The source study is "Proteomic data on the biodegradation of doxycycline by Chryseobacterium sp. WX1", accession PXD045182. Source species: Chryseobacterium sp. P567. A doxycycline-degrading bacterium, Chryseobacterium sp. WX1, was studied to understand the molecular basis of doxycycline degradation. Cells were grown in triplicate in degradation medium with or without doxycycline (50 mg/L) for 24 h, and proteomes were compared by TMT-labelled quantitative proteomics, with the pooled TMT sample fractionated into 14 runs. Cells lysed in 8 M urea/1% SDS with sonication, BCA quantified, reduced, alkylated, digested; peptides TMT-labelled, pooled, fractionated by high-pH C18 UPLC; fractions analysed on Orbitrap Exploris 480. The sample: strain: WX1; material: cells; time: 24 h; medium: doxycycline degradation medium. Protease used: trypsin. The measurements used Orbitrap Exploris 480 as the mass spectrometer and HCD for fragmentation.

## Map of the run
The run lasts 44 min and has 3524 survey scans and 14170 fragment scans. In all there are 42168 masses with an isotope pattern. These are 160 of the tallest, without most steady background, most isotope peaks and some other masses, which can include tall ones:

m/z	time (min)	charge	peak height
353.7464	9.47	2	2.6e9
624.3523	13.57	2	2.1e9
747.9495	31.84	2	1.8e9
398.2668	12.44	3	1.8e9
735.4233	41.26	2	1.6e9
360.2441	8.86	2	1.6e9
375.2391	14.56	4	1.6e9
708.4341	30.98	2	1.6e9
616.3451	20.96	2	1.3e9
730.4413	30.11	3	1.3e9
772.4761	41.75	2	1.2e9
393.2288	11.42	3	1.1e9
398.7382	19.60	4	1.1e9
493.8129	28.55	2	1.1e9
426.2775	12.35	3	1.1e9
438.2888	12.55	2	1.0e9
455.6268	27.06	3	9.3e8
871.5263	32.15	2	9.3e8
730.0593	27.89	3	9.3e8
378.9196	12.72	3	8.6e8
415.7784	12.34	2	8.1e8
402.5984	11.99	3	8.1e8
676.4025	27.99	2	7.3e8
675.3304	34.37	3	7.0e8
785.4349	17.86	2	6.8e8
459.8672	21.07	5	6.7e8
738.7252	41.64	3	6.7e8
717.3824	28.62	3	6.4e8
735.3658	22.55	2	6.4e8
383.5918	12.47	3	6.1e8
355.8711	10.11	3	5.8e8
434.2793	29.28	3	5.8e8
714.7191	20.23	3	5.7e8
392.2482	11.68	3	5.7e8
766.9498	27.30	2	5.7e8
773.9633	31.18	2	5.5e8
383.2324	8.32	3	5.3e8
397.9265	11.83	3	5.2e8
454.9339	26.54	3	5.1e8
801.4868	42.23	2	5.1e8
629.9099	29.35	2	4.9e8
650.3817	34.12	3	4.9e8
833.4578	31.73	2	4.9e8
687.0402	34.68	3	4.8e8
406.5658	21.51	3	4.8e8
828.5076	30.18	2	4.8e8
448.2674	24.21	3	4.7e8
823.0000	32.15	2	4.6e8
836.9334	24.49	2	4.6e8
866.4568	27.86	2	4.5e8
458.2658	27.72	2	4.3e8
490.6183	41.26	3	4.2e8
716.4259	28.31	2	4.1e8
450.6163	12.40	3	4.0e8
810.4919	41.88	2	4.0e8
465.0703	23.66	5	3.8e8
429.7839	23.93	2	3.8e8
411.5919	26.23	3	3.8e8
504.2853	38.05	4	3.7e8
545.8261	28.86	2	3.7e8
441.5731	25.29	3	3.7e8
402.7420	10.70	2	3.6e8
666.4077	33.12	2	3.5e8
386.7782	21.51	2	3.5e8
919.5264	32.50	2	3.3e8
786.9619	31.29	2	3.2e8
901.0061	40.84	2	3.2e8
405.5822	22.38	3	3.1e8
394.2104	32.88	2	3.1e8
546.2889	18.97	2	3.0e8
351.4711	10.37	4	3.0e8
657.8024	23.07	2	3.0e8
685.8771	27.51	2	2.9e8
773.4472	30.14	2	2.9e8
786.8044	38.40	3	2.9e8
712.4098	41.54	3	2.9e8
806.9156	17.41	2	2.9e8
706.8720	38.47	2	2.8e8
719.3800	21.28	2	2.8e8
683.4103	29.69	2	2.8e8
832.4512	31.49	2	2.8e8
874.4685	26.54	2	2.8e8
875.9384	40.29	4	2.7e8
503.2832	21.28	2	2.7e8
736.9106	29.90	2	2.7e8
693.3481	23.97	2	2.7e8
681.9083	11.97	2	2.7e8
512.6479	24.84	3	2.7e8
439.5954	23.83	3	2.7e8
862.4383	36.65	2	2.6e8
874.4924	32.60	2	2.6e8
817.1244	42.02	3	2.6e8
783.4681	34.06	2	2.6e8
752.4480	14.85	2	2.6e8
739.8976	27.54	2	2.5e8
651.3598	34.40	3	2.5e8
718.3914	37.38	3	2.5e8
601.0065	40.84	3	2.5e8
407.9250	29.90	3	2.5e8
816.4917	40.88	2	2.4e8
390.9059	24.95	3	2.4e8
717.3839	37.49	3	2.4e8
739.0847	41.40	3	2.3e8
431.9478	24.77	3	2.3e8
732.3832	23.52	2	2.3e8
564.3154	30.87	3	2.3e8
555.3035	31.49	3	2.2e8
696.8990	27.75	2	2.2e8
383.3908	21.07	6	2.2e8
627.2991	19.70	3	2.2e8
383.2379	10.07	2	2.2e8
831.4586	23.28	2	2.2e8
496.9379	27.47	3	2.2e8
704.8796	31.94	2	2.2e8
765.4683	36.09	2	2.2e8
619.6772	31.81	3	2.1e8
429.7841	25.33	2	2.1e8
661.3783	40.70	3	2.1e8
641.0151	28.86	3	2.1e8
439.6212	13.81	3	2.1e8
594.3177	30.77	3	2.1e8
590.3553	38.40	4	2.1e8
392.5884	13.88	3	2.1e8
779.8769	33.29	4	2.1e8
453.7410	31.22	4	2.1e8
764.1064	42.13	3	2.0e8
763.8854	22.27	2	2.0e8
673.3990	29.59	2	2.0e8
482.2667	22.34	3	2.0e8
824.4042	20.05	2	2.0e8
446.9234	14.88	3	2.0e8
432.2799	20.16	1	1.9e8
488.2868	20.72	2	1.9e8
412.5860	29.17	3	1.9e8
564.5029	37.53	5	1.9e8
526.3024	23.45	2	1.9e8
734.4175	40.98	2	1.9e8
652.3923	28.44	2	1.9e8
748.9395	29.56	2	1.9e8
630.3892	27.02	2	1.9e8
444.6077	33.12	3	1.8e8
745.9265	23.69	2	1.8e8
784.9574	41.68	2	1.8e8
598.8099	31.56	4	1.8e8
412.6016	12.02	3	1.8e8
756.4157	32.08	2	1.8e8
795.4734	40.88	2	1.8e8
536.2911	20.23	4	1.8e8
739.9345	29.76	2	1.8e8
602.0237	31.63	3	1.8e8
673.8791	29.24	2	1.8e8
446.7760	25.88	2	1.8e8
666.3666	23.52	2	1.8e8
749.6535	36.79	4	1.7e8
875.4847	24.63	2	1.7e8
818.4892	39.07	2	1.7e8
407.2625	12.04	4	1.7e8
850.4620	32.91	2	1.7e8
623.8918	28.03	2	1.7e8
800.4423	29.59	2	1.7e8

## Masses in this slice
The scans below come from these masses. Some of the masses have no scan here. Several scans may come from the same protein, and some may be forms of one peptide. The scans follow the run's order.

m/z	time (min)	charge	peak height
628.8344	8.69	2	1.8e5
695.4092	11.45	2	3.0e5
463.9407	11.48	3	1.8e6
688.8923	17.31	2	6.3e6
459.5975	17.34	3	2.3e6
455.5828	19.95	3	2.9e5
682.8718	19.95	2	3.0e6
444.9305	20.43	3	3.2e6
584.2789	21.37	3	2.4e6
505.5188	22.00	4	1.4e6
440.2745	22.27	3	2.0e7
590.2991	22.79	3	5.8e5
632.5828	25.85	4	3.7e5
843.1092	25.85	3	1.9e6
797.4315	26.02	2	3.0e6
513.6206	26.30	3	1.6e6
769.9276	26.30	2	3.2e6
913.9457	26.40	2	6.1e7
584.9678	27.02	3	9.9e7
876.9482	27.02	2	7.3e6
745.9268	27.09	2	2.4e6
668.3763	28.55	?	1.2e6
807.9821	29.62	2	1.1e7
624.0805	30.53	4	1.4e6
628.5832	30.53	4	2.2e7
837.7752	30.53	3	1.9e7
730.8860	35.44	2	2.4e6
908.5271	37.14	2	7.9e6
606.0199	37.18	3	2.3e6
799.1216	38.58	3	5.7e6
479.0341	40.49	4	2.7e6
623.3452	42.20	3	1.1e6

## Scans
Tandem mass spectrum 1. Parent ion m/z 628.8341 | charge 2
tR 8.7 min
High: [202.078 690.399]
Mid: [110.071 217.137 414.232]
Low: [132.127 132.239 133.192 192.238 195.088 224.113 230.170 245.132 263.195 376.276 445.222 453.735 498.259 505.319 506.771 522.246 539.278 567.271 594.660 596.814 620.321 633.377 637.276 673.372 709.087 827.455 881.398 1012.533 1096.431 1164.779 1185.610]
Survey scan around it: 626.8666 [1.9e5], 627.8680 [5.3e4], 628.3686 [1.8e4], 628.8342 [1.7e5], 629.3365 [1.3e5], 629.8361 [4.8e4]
Best hit: MIANHGQEK(tmt)
Confidence in the match: 99%
Alternative assignments: none
Protein: DegT/DnrJ/EryC1/StrS family aminotransferase (EU348_05090, A0A411DJP9, Chryseobacterium indologenes)
Explained peaks:
- 110.071: immonium H
- 195.088: int(HG)
- 217.137: a2
- 230.170: cleaved tag
- 245.132: b2
- 376.276: y1
- 414.232: y5++
- 498.259: y7-NH3++
- 505.319: y2
- 506.771: y7++
- 539.278: a5
- 567.271: b5
- 620.321: precursor-NH3++
- 633.377: y3
- 673.372: y4-NH3
- 690.399: y4
- 827.455: y5
- 881.398: b8
- 1012.533: y7

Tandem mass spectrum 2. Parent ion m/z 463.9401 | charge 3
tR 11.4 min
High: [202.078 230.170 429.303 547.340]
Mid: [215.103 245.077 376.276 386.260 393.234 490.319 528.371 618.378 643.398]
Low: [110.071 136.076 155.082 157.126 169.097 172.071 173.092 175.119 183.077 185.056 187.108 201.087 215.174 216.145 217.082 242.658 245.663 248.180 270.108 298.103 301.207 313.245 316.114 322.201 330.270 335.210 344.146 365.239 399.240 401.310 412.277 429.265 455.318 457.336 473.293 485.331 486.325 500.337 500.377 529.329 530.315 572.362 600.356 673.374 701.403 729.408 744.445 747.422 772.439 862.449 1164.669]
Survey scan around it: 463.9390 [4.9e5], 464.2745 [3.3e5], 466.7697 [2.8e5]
Best hit: AK(tmt)VDEAGNK(tmt)
Confidence in the match: 99%
Alternative assignments: none
Protein: YtxH domain-containing protein (EU348_19530, A0A411DSD3, Chryseobacterium indologenes)
Explained peaks:
- 172.071: int(GN)
- 173.092: int(EA-CO)
- 183.077: int(EA-H2O)
- 187.108: int(VD-CO)
- 201.087: int(EA)
- 215.103: int(VD)
- 217.082: int(DE-CO)
- 230.170: cleaved tag
- 245.077: int(DE)
- 245.663: y2++
- 298.103: int(DEA-H2O)
- 316.114: int(DEA)
- 322.201: b4++
- 344.146: int(VDE)
- 376.276: y1
- 401.310: a2
- 412.277: b2-NH3
- 429.303: b2
- 457.336: int(K(tmt)V)
- 473.293: y2-NH3
- 490.319: y2
- 500.377: a3
- 528.371: b3
- 529.329: y3-H2O
- 530.315: y3-NH3
- 547.340: y3
- 572.362: int(K(tmt)VD)
- 618.378: y4
- 643.398: b4
- 701.403: int(K(tmt)VDE)
- 729.408: y5-H2O
- 744.445: a5
- 747.422: y5
- 772.439: b5
- 862.449: y6

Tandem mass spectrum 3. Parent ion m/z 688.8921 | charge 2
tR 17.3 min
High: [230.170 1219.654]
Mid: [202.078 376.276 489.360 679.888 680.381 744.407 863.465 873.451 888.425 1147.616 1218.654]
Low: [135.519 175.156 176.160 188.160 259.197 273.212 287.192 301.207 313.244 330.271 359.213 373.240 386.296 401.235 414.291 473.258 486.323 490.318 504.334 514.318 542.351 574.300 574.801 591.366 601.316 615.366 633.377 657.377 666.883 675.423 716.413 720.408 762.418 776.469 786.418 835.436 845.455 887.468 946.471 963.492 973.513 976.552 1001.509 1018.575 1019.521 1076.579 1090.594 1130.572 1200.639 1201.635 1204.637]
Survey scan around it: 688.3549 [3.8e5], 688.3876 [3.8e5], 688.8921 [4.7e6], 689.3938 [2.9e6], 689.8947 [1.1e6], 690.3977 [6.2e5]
Best hit: (tmt)-GNLTEEQK(tmt)
Confidence in the match: 99%
Alternative assignments: none
Protein: 3-hydroxybutyryl-CoA dehydrogenase (EU348_10325, A0A411DMF8, Chryseobacterium indologenes)
Explained peaks:
- 230.170: cleaved tag
- 259.197: a1
- 287.192: b1
- 373.240: a2
- 376.276: y1
- 401.235: b2
- 486.323: a3
- 504.334: y2
- 514.318: b3
- 615.366: b4
- 633.377: y3
- 679.888: precursor-H2O++
- 680.381: precursor-NH3++
- 716.413: a5
- 744.407: b5
- 762.418: y4
- 845.455: y5-H2O
- 863.465: y5
- 873.451: b6
- 973.513: a7
- 976.552: y6
- 1001.509: b7
- 1090.594: y7

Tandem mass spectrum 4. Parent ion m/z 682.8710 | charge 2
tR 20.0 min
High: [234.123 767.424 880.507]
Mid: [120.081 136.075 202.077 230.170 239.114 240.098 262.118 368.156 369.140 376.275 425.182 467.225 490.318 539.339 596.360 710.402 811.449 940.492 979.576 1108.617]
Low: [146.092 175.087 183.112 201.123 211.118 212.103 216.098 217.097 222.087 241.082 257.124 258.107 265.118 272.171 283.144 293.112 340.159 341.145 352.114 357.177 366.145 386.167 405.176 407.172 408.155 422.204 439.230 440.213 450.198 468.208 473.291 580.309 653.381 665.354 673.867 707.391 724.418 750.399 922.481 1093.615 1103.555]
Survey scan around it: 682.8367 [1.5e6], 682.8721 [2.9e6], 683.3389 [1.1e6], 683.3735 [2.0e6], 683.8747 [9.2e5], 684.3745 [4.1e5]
Best hit: QQEVLGGYNK(tmt)
Confidence in the match: 99%
Alternative assignments: none
Protein: Proline-specific endopeptidase (AOB46_03455, A0A0N0ZY24, Chryseobacterium indologenes)
Explained peaks:
- 136.075: immonium Y
- 230.170: cleaved tag
- 239.114: b2-H2O
- 240.098: b2-NH3
- 257.124: b2
- 258.107: int(QE)
- 357.177: int(QEV)
- 368.156: b3-H2O
- 369.140: b3-NH3
- 376.275: y1
- 386.167: b3
- 467.225: b4-H2O
- 468.208: b4-NH3
- 473.291: y2-NH3
- 490.318: y2
- 580.309: b5-H2O
- 653.381: y3
- 673.867: precursor-H2O++
- 710.402: y4
- 750.399: y5-NH3
- 767.424: y5
- 880.507: y6
- 979.576: y7
- 1108.617: y8

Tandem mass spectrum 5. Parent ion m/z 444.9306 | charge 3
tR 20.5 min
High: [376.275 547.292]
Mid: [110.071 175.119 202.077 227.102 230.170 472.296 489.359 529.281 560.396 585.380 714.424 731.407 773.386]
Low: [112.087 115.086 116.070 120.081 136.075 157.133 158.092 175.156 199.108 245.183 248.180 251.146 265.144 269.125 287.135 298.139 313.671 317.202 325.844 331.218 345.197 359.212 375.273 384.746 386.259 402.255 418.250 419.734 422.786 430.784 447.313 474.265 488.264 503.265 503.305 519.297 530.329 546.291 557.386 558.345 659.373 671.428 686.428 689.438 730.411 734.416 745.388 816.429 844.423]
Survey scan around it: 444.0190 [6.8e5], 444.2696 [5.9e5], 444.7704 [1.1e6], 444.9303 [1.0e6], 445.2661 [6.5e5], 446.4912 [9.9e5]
Best hit: (tmt)-SETPEAIK(tmt)
Confidence in the match: 98%
Alternative assignments: none
Protein: DNA polymerase I (polA, A0A411DN72, Chryseobacterium indologenes)
Explained peaks:
- 199.108: int(TP)
- 227.102: int(PE)
- 230.170: cleaved tag
- 245.183: y2++
- 298.139: int(PEA)
- 317.202: b1
- 376.275: y1
- 384.746: y5-H2O++
- 418.250: a2
- 489.359: y2
- 519.297: a3
- 529.281: b3-H2O
- 547.292: b3
- 560.396: y3
- 671.428: y4-H2O
- 689.438: y4
- 745.388: a5
- 773.386: b5
- 816.429: a6
- 844.423: b6

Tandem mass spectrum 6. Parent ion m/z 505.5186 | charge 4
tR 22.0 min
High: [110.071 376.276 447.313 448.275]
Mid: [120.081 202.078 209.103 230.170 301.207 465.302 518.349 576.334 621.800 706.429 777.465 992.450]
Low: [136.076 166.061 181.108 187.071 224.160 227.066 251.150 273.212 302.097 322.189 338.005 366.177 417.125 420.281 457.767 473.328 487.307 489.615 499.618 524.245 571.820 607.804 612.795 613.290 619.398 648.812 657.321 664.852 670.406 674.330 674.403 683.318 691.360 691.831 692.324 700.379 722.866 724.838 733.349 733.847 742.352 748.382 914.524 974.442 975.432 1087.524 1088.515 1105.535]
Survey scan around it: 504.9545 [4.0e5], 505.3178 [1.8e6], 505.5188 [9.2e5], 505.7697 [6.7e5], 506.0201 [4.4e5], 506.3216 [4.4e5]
Best hit: (tmt)-AFQDGEDIHASTAAK(tmt)
Confidence in the match: 99%
Alternative assignments: none
Protein: DNA polymerase I (polA, A0A411DN72, Chryseobacterium indologenes)
Explained peaks:
- 110.071: immonium H
- 120.081: immonium F
- 181.108: int(HA-CO)
- 187.071: int(GE)
- 209.103: int(HA)
- 224.160: y2++
- 230.170: cleaved tag
- 251.150: int(IH)
- 273.212: a1
- 301.207: b1
- 302.097: int(DGE)
- 322.189: int(IHA)
- 366.177: int(DIH)
- 376.276: y1
- 417.125: int(DGED)
- 420.281: a2
- 447.313: y2
- 448.275: b2
- 457.767: y7++
- 518.349: y3
- 571.820: y9++
- 576.334: b3
- 612.795: b9-H2O++
- 613.290: b9-NH3++
- 619.398: y4
- 621.800: b9++
- 648.812: b10-NH3++
- 657.321: b10++
- 664.852: y11++
- 674.330: b4-NH3
- 691.360: b4
- 691.831: b11-H2O++
- 692.324: b11-NH3++
- 706.429: y5
- 742.352: b12-H2O++
- 748.382: b5
- 777.465: y6
- 914.524: y7
- 974.442: b7-H2O
- 975.432: b7-NH3
- 992.450: b7
- 1087.524: b8-H2O
- 1088.515: b8-NH3
- 1105.535: b8

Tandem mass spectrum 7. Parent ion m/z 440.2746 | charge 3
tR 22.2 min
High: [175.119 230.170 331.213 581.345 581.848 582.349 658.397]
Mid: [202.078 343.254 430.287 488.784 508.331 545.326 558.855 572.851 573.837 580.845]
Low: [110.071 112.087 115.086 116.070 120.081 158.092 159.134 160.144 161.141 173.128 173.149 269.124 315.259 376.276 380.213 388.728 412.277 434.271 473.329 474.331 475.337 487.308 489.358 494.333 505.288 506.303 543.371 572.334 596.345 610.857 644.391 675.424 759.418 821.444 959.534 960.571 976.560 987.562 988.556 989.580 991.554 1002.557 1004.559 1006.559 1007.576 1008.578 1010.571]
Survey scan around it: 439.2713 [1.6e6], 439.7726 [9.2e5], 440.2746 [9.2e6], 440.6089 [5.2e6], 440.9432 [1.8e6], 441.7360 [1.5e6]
Best hit: (tmt)-ISIDK(tmt)ER
Confidence in the match: 30%
Alternative assignments: (tmt)-ISDIK(tmt)ER [5%]; (tmt)-ISDLK(tmt)ER [5%]
Explained peaks, assuming the first:
- 112.087: immonium R-NH3
- 158.092: y1-NH3
- 175.119: y1
- 230.170: cleaved tag
- 315.259: a1
- 331.213: y3++
- 343.254: b1
- 380.213: y4-NH3++
- 388.728: y4++
- 412.277: b2-H2O
- 430.287: b2
- 434.271: precursor-H2O+++
- 487.308: int(K(tmt)E)
- 488.784: y6++
- 508.331: b5++
- 543.371: b3
- 572.851: b6++
- 644.391: y3-NH3
- 658.397: b4
- 759.418: y4-NH3
- 959.534: y6-NH3
- 976.560: y6

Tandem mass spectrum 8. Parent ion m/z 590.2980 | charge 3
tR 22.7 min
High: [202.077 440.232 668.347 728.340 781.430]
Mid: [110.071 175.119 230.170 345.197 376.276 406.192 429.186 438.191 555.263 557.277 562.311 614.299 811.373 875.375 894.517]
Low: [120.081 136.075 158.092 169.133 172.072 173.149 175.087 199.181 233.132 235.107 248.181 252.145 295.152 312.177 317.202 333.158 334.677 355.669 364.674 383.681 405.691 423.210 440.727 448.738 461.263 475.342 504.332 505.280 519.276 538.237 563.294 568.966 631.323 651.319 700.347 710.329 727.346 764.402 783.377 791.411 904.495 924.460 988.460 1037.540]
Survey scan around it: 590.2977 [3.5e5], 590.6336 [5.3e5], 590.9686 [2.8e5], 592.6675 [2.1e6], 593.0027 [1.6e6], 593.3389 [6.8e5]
Best hit: (tmt)-DPDGNM(ox)ILIDQHR
Confidence in the match: 99%
Alternative assignments: none
Protein: VOC family protein (EG352_06370, A0AAD0YUK6, Chryseobacterium indologenes)
Explained peaks:
- 110.071: immonium H
- 158.092: y1-NH3
- 172.072: int(GN)
- 175.119: y1
- 230.170: cleaved tag
- 295.152: y2-NH3
- 312.177: y2
- 317.202: a1
- 334.677: y5++
- 345.197: b1
- 423.210: y3-NH3
- 440.232: y3
- 538.237: y4-NH3
- 555.263: y4
- 557.277: b3
- 568.966: precursor-CH4SO+++
- 614.299: b4
- 651.319: y5-NH3
- 668.347: y5
- 700.347: a5
- 710.329: b5-H2O
- 728.340: b5
- 764.402: y6-NH3
- 781.430: y6
- 811.373: b6-CH4SO
- 875.375: b6
- 894.517: y7
- 924.460: b7-CH4SO
- 988.460: b7
- 1037.540: b8-CH4SO

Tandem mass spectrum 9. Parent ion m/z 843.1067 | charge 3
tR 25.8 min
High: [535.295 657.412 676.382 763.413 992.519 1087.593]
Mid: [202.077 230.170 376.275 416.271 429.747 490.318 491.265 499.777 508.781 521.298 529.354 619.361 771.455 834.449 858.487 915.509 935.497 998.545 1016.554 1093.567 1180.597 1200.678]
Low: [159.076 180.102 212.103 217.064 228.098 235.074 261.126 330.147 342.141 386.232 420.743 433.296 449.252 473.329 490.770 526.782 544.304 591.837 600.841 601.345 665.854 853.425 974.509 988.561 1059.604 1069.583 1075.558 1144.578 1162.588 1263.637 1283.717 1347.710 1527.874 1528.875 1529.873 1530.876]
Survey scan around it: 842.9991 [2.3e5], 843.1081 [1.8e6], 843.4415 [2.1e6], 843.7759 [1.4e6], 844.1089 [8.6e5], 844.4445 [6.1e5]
Best hit: (tmt)-SVLQNSGTALM(ox)STGTASGENK(tmt)
Confidence in the match: 99%
Alternative assignments: none
Protein: Cell division protein FtsZ (ftsZ, A0A411DSA1, Chryseobacterium indologenes)
Explained peaks:
- 159.076: int(GT)
- 217.064: int(M(ox)S-H2O)
- 230.170: cleaved tag
- 235.074: int(M(ox)S)
- 261.126: int(LM(ox))
- 376.275: y1
- 416.271: b2
- 490.318: y2
- 529.354: b3
- 601.345: y3-H2O
- 619.361: y3
- 657.412: b4
- 676.382: y4
- 763.413: y5
- 771.455: b5
- 834.449: y6
- 858.487: b6
- 915.509: b7
- 935.497: y7
- 974.509: y8-H2O
- 988.561: a8
- 992.519: y8
- 998.545: b8-H2O
- 1016.554: b8
- 1059.604: a9
- 1069.583: b9-H2O
- 1075.558: y9-H2O
- 1087.593: b9
- 1093.567: y9
- 1162.588: y10-H2O
- 1180.597: y10
- 1200.678: b10
- 1263.637: y11-CH4SO
- 1283.717: b11-CH4SO
- 1347.710: b11

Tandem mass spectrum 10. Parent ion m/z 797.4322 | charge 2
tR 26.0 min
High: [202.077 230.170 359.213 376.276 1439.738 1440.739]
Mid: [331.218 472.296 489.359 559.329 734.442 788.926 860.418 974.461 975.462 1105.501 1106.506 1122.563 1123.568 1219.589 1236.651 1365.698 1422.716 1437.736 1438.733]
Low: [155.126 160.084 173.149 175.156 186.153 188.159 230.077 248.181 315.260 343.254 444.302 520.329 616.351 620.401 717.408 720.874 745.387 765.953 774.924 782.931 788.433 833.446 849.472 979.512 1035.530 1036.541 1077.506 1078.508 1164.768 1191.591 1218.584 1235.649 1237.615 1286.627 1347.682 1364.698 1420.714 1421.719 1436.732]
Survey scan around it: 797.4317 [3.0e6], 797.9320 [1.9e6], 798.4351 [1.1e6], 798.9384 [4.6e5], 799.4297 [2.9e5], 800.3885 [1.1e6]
Best hit: (tmt)-EISGEDNMIK(tmt)
Confidence in the match: 99%
Alternative assignments: none
Protein: DNA polymerase I (polA, A0A411DN72, Chryseobacterium indologenes)
Explained peaks:
- 230.077: int(DN)
- 230.170: cleaved tag
- 331.218: a1
- 359.213: b1
- 376.276: y1
- 444.302: a2
- 472.296: b2
- 489.359: y2
- 559.329: b3
- 616.351: b4
- 620.401: y3
- 734.442: y4
- 745.387: b5
- 849.472: y5
- 860.418: b6
- 974.461: b7
- 975.462: b7 iso1
- 1035.530: y7
- 1036.541: y7 iso1
- 1077.506: a8
- 1105.501: b8
- 1122.563: y8
- 1218.584: b9
- 1235.649: y9

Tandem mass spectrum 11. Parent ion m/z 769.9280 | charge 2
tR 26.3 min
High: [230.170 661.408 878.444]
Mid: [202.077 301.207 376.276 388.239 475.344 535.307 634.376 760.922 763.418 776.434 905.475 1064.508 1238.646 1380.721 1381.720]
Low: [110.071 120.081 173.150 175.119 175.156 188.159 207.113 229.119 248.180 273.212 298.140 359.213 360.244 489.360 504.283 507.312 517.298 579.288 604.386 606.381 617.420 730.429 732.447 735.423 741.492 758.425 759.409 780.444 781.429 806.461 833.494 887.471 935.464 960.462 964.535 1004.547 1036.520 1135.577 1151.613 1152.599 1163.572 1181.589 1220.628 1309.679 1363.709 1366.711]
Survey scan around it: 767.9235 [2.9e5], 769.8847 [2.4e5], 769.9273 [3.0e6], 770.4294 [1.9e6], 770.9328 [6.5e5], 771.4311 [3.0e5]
Best hit: (tmt)-ASFVEN(deam)GEVK(tmt)
Confidence in the match: 99%
Alternative assignments: none
Protein: ABC transporter ATPase (EU348_13310, A0A411DP08, Chryseobacterium indologenes)
Explained peaks:
- 120.081: immonium F
- 229.119: int(VE)
- 230.170: cleaved tag
- 273.212: a1
- 301.207: b1
- 360.244: a2
- 376.276: y1
- 388.239: b2
- 475.344: y2
- 507.312: a3
- 517.298: b3-H2O
- 535.307: b3
- 604.386: y3
- 606.381: a4
- 634.376: b4
- 661.408: y4
- 735.423: a5
- 758.425: y5-H2O
- 759.409: y5-NH3
- 760.922: precursor-H2O++
- 763.418: b5
- 776.434: y5
- 878.444: b6
- 887.471: y6-H2O
- 905.475: y6
- 935.464: b7
- 1004.547: y7
- 1036.520: a8
- 1064.508: b8
- 1135.577: a9
- 1151.613: y8
- 1163.572: b9
- 1220.628: y9-H2O
- 1238.646: y9

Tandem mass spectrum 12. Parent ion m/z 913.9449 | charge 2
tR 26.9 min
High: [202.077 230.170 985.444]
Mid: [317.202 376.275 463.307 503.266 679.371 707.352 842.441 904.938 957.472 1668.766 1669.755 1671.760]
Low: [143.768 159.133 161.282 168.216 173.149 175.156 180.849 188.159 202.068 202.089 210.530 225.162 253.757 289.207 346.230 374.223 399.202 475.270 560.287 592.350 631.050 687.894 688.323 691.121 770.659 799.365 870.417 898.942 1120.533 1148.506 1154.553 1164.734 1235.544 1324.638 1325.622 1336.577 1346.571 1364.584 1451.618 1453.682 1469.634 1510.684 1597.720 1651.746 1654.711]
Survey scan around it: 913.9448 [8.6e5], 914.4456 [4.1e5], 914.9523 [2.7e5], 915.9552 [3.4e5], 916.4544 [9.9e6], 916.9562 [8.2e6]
Best hit: (tmt)-SGEGFYDYSESK(tmt)
Confidence in the match: 99%
Alternative assignments: none
Protein: 3-hydroxybutyryl-CoA dehydrogenase (EU348_10325, A0A411DMF8, Chryseobacterium indologenes)
Explained peaks:
- 230.170: cleaved tag
- 289.207: a1
- 317.202: b1
- 346.230: a2
- 374.223: b2
- 376.275: y1
- 463.307: y2
- 475.270: a3
- 503.266: b3
- 560.287: b4
- 592.350: y3
- 707.352: b5
- 842.441: y5
- 870.417: b6
- 904.938: precursor-H2O++
- 957.472: y6
- 985.444: b7
- 1120.533: y7
- 1148.506: b8
- 1235.544: b9
- 1346.571: b10-H2O
- 1364.584: b10
- 1451.618: b11
- 1510.684: y11

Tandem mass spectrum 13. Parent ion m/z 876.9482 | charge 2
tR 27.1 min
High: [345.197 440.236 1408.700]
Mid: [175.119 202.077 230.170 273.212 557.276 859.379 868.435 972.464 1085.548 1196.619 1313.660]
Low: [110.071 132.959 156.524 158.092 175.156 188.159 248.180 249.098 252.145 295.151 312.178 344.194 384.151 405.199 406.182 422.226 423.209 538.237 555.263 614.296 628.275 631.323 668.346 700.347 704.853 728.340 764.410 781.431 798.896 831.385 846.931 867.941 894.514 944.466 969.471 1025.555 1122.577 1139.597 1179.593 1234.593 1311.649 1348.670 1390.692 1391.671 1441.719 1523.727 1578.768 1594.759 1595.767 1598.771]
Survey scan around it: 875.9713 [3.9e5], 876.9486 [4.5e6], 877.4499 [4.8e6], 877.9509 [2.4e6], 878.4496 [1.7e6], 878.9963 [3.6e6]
Relative to scan 8, this peptide measures about 15.99 Da lighter. Recurring here: scan 8's b5, y1, y2, y3, y4, y5, y6 and y7. Moved by the same mass: that scan's b6 to 859.379, b7 to 972.464.
Best hit: (tmt)-DPDGNMILIDQHR
Confidence in the match: 99%
Alternative assignments: none
Protein: VOC family protein (EG352_06370, A0AAD0YUK6, Chryseobacterium indologenes)
Explained peaks:
- 110.071: immonium H
- 158.092: y1-NH3
- 175.119: y1
- 230.170: cleaved tag
- 295.151: y2-NH3
- 312.178: y2
- 345.197: b1
- 384.151: int(PDGN)
- 422.226: y3-H2O
- 423.209: y3-NH3
- 440.236: y3
- 538.237: y4-NH3
- 555.263: y4
- 557.276: b3
- 614.296: b4
- 628.275: int(PDGNMI)
- 668.346: y5
- 700.347: a5
- 704.853: y12++
- 728.340: b5
- 764.410: y6-NH3
- 781.431: y6
- 831.385: a6
- 859.379: b6
- 867.941: precursor-H2O++
- 868.435: precursor-NH3++
- 894.514: y7
- 944.466: a7
- 972.464: b7
- 1025.555: y8
- 1085.548: b8
- 1122.577: y9-NH3
- 1139.597: y9
- 1179.593: y10-NH3
- 1196.619: y10
- 1311.649: y11
- 1313.660: b10
- 1390.692: y12-H2O
- 1391.671: y12-NH3
- 1408.700: y12
- 1441.719: b11
- 1578.768: b12

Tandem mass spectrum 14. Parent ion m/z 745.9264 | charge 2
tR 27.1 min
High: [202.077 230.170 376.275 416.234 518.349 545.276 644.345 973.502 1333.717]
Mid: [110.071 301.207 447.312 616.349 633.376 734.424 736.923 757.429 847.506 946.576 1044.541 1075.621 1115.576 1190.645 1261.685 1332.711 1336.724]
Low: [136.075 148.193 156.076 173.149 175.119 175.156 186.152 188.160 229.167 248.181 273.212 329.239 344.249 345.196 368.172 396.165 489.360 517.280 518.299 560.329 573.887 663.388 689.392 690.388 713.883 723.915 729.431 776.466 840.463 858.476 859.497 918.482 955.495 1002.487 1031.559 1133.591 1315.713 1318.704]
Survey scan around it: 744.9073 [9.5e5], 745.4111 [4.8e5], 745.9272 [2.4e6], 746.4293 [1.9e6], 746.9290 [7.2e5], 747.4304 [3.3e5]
Best hit: (tmt)-ADEVLTN(deam)AAK(tmt)
Confidence in the match: 99%
Alternative assignments: none
Protein: Cell division protein FtsZ (ftsZ, A0A411DSA1, Chryseobacterium indologenes)
Explained peaks:
- 230.170: cleaved tag
- 273.212: a1
- 301.207: b1
- 376.275: y1
- 416.234: b2
- 447.312: y2
- 517.280: a3
- 518.349: y3
- 545.276: b3
- 616.349: y4-NH3
- 633.376: y4
- 644.345: b4
- 729.431: a5
- 734.424: y5
- 736.923: precursor-H2O++
- 757.429: b5
- 840.463: b6-H2O
- 847.506: y6
- 858.476: b6
- 946.576: y7
- 955.495: b7-H2O
- 973.502: b7
- 1044.541: b8
- 1075.621: y8
- 1115.576: b9
- 1190.645: y9

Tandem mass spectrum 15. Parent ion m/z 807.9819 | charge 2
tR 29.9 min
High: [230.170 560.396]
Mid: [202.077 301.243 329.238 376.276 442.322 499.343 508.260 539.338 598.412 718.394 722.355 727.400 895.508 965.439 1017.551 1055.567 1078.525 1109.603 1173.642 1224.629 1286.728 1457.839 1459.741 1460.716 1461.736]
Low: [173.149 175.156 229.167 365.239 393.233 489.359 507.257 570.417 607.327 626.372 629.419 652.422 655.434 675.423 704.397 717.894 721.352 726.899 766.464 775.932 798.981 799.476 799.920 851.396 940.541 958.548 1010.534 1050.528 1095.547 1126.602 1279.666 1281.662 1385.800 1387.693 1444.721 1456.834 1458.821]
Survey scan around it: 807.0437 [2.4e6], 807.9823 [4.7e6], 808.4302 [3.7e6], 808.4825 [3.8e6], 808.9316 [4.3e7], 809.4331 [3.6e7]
Best hit: (tmt)-VIGVGGGGNN(deam)ALK(tmt)
Confidence in the match: 99%
Alternative assignments: none
Protein: Cell division protein FtsZ (ftsZ, A0A411DSA1, Chryseobacterium indologenes)
Explained peaks:
- 230.170: cleaved tag
- 301.243: a1
- 329.238: b1
- 376.276: y1
- 442.322: b2
- 489.359: y2
- 499.343: b3
- 560.396: y3
- 570.417: a4
- 598.412: b4
- 655.434: b5
- 675.423: y4
- 798.981: precursor-H2O++
- 799.476: precursor-NH3++
- 940.541: b9
- 1017.551: y9
- 1055.567: b10
- 1126.602: b11
- 1173.642: y11
- 1286.728: y12

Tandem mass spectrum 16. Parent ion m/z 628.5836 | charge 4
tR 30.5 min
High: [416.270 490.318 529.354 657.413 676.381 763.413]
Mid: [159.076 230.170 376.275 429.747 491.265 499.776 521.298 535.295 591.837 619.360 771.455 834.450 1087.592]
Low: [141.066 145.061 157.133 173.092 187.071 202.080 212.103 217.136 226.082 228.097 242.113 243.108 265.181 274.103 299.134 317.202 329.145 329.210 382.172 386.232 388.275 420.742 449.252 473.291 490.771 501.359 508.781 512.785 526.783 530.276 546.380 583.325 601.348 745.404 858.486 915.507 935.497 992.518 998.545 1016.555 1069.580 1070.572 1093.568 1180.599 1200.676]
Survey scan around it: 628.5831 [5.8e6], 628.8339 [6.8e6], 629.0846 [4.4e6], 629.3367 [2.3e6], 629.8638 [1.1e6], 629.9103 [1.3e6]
Compared with scan 9, the neutral mass is about 15.99 Da lighter. Recurring here: scan 9's y3, y4, y5, y6, y7, y8, y9 and y10.
Best hit: (tmt)-SVLQNSGTALMSTGTASGENK(tmt)
Confidence in the match: 99%
Alternative assignments: none
Protein: Cell division protein FtsZ (ftsZ, A0A411DSA1, Chryseobacterium indologenes)
Explained peaks:
- 141.066: int(GT-H2O)
- 145.061: int(SG)
- 159.076: int(GT)
- 173.092: int(TA)
- 187.071: int(GE)
- 202.080: int(NS)
- 230.170: cleaved tag
- 243.108: int(QN)
- 274.103: int(SGE)
- 317.202: b1
- 376.275: y1
- 388.275: a2
- 416.270: b2
- 473.291: y2-NH3
- 490.318: y2
- 501.359: a3
- 529.354: b3
- 601.348: y3-H2O
- 619.360: y3
- 657.413: b4
- 676.381: y4
- 745.404: y5-H2O
- 763.413: y5
- 771.455: b5
- 834.450: y6
- 858.486: b6
- 915.507: b7
- 935.497: y7
- 992.518: y8
- 998.545: b8-H2O
- 1016.555: b8
- 1069.580: b9-H2O
- 1070.572: b9-NH3
- 1087.592: b9
- 1093.568: y9
- 1180.599: y10
- 1200.676: b10

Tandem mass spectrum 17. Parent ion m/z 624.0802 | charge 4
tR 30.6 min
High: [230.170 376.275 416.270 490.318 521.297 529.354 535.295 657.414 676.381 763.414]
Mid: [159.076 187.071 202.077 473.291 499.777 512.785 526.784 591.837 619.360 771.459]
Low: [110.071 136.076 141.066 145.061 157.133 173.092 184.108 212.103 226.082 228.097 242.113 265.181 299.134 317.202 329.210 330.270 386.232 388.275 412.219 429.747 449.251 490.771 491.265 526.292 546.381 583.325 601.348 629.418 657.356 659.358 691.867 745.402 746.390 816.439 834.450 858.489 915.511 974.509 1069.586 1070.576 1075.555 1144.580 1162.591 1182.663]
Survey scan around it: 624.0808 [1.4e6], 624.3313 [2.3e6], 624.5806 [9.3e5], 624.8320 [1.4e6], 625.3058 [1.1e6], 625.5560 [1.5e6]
Best hit: unassigned

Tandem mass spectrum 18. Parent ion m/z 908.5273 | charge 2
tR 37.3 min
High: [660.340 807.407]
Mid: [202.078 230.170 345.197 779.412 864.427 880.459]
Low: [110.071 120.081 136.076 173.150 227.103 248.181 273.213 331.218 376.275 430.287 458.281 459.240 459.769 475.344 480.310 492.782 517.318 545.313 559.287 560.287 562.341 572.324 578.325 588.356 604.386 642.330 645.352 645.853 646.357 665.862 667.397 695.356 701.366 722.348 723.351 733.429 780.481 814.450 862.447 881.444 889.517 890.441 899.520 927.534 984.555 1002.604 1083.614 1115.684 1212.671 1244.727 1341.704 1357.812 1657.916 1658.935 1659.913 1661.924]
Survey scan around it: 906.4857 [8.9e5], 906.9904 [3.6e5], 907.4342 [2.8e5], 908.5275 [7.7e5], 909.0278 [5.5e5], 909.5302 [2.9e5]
Best hit: (tmt)-GGDIEILGVEEVK(tmt)
Confidence in the match: 99%
Alternative assignments: none
Protein: DNA polymerase I (polA, A0A411DN72, Chryseobacterium indologenes)
Explained peaks:
- 230.170: cleaved tag
- 376.275: y1
- 459.240: b3
- 475.344: y2
- 572.324: b4
- 604.386: y3
- 701.366: b5
- 733.429: y4
- 814.450: b6
- 889.517: y6
- 899.520: precursor-H2O++
- 927.534: b7
- 984.555: b8
- 1002.604: y7
- 1083.614: b9
- 1115.684: y8
- 1212.671: b10
- 1244.727: y9
- 1341.704: b11
- 1357.812: y10

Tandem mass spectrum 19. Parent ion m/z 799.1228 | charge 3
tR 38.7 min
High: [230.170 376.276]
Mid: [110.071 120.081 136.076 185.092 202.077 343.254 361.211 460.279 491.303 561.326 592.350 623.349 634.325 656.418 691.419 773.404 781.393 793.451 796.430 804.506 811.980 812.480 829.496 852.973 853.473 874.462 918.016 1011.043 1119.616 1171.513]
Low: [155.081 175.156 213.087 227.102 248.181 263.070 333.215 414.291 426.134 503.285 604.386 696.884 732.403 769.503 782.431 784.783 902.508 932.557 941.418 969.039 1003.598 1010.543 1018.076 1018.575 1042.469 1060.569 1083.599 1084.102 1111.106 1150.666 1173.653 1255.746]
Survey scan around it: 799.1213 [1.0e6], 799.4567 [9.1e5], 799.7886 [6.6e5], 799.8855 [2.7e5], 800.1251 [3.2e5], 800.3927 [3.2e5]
Best hit: (tmt)-MVTPDK(tmt)DFAQLVTDK(tmt)
Confidence in the match: 99%
Alternative assignments: none
Protein: DNA polymerase I (polA, A0A411DN72, Chryseobacterium indologenes)
Explained peaks:
- 120.081: immonium F
- 185.092: int(PD-CO)
- 213.087: int(PD)
- 230.170: cleaved tag
- 333.215: a1
- 361.211: b1
- 376.276: y1
- 460.279: b2
- 491.303: y2
- 561.326: b3
- 592.350: y3
- 623.349: b7++
- 691.419: y4
- 696.884: b8++
- 732.403: b9++
- 773.404: b5
- 793.451: precursor-NH3+++
- 796.430: b10++
- 804.506: y5
- 811.980: y10++
- 812.480: y10++ iso1
- 852.973: b11++
- 853.473: b11++ iso1
- 902.508: b12++
- 918.016: y12++
- 932.557: y6
- 1003.598: y7
- 1010.543: b14++
- 1018.076: y14++
- 1018.575: y14++ iso1
- 1150.666: y8

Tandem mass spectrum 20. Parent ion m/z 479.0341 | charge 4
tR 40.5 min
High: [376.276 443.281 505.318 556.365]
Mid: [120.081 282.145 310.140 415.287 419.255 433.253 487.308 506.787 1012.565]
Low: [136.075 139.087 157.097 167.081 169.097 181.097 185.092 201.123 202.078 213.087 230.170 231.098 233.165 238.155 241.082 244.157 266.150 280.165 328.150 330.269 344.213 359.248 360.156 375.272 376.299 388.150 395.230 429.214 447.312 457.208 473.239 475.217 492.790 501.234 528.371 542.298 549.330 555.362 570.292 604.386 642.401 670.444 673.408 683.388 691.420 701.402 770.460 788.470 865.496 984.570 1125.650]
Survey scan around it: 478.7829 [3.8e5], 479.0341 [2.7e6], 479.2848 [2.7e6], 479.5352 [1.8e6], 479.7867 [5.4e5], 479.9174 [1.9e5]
Best hit: (tmt)-GGVIPT(-h2o)EFIPSVEK(tmt)
Confidence in the match: 60%
Alternative assignments: (tmt)-GGVIPTE(-h2o)FIPSVEK(tmt) [25%]
The site of the modification is ambiguous.
Protein: Elongation factor G (fusA, A0A411DPR5, Chryseobacterium indologenes)
Explained peaks, assuming the first:
- 120.081: immonium F
- 157.097: int(GV)
- 167.081: int(PS-H2O)
- 181.097: int(PT(-h2o))
- 185.092: int(PS)
- 213.087: int(T(-h2o)E)
- 230.170: cleaved tag
- 244.157: y2-H2O++
- 310.140: int(PT(-h2o)E)
- 344.213: b2
- 359.248: y1-NH3
- 360.156: int(T(-h2o)EF)
- 376.276: y1
- 415.287: a3
- 443.281: b3
- 457.208: int(PT(-h2o)EF)
- 473.239: int(T(-h2o)EFI)
- 487.308: y2-H2O
- 505.318: y2
- 528.371: a4
- 556.365: b4
- 570.292: int(PT(-h2o)EFI)
- 604.386: y3
- 673.408: y4-H2O
- 691.420: y4
- 770.460: y5-H2O
- 788.470: y5
- 865.496: b7
- 984.570: a8
- 1012.565: b8
- 1125.650: b9

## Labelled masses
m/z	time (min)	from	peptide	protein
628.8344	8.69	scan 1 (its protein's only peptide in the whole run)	MIANHGQEK(tmt)	DegT/DnrJ/EryC1/StrS family aminotransferase (A0A411DJP9) (rests on one peptide)
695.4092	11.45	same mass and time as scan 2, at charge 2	AK(tmt)VDEAGNK(tmt)	YtxH domain-containing protein (A0A411DSD3)
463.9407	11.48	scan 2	AK(tmt)VDEAGNK(tmt)	YtxH domain-containing protein (A0A411DSD3)
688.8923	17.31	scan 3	(tmt)-GNLTEEQK(tmt)	3-hydroxybutyryl-CoA dehydrogenase (A0A411DMF8)
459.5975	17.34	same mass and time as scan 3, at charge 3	(tmt)-GNLTEEQK(tmt)	3-hydroxybutyryl-CoA dehydrogenase (A0A411DMF8)
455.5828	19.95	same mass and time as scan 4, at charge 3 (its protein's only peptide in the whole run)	QQEVLGGYNK(tmt)	Proline-specific endopeptidase (A0A0N0ZY24) (rests on one peptide)
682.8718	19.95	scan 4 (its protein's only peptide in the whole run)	QQEVLGGYNK(tmt)	Proline-specific endopeptidase (A0A0N0ZY24) (rests on one peptide)
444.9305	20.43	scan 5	(tmt)-SETPEAIK(tmt)	polA
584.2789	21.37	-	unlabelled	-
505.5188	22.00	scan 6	(tmt)-AFQDGEDIHASTAAK(tmt)	polA
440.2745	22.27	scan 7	(tmt)-ISIDK(tmt)ER (only a guess)	-
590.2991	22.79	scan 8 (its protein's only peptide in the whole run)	(tmt)-DPDGNM(ox)ILIDQHR	VOC family protein (A0AAD0YUK6) (rests on one peptide)
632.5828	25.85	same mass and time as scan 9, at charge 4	(tmt)-SVLQNSGTALM(ox)STGTASGENK(tmt)	ftsZ
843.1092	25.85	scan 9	(tmt)-SVLQNSGTALM(ox)STGTASGENK(tmt)	ftsZ
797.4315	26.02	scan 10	(tmt)-EISGEDNMIK(tmt)	polA
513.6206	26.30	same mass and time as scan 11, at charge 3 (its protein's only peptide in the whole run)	(tmt)-ASFVEN(deam)GEVK(tmt)	ABC transporter ATPase (A0A411DP08) (rests on one peptide)
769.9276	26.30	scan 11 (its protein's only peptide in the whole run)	(tmt)-ASFVEN(deam)GEVK(tmt)	ABC transporter ATPase (A0A411DP08) (rests on one peptide)
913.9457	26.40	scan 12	(tmt)-SGEGFYDYSESK(tmt)	3-hydroxybutyryl-CoA dehydrogenase (A0A411DMF8)
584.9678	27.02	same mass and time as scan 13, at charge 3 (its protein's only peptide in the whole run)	(tmt)-DPDGNMILIDQHR	VOC family protein (A0AAD0YUK6) (rests on one peptide)
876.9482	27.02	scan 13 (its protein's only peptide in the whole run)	(tmt)-DPDGNMILIDQHR	VOC family protein (A0AAD0YUK6) (rests on one peptide)
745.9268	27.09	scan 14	(tmt)-ADEVLTN(deam)AAK(tmt)	ftsZ
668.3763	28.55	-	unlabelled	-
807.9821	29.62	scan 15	(tmt)-VIGVGGGGNN(deam)ALK(tmt)	ftsZ
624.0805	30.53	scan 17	unlabelled	-
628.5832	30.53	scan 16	(tmt)-SVLQNSGTALMSTGTASGENK(tmt)	ftsZ
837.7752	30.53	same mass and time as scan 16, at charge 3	(tmt)-SVLQNSGTALMSTGTASGENK(tmt)	ftsZ
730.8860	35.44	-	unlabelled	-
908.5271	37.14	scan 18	(tmt)-GGDIEILGVEEVK(tmt)	polA
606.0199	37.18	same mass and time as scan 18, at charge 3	(tmt)-GGDIEILGVEEVK(tmt)	polA
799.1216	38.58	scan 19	(tmt)-MVTPDK(tmt)DFAQLVTDK(tmt)	polA
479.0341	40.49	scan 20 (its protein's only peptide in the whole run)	(tmt)-GGVIPT(-h2o)EFIPSVEK(tmt) (site uncertain)	fusA (rests on one peptide)
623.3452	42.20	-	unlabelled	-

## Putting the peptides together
- Scans 3 and 12: 2 peptides of 3-hydroxybutyryl-CoA dehydrogenase (EU348_10325, A0A411DMF8, Chryseobacterium indologenes). These scans cover residues 56-63 and 275-286 of its 299 residues.
- Scans 5, 6, 10, 18 and 19: 5 peptides of DNA polymerase I (polA, A0A411DN72, Chryseobacterium indologenes). These scans cover residues 84-91, 136-150, 160-172 and 732-756 of its 944 residues.
- Scans 9, 14, 15 and 16: 3 peptides of Cell division protein FtsZ (ftsZ, A0A411DSA1, Chryseobacterium indologenes). These scans cover residues 23-35, 193-202 and 223-243 of its 637 residues.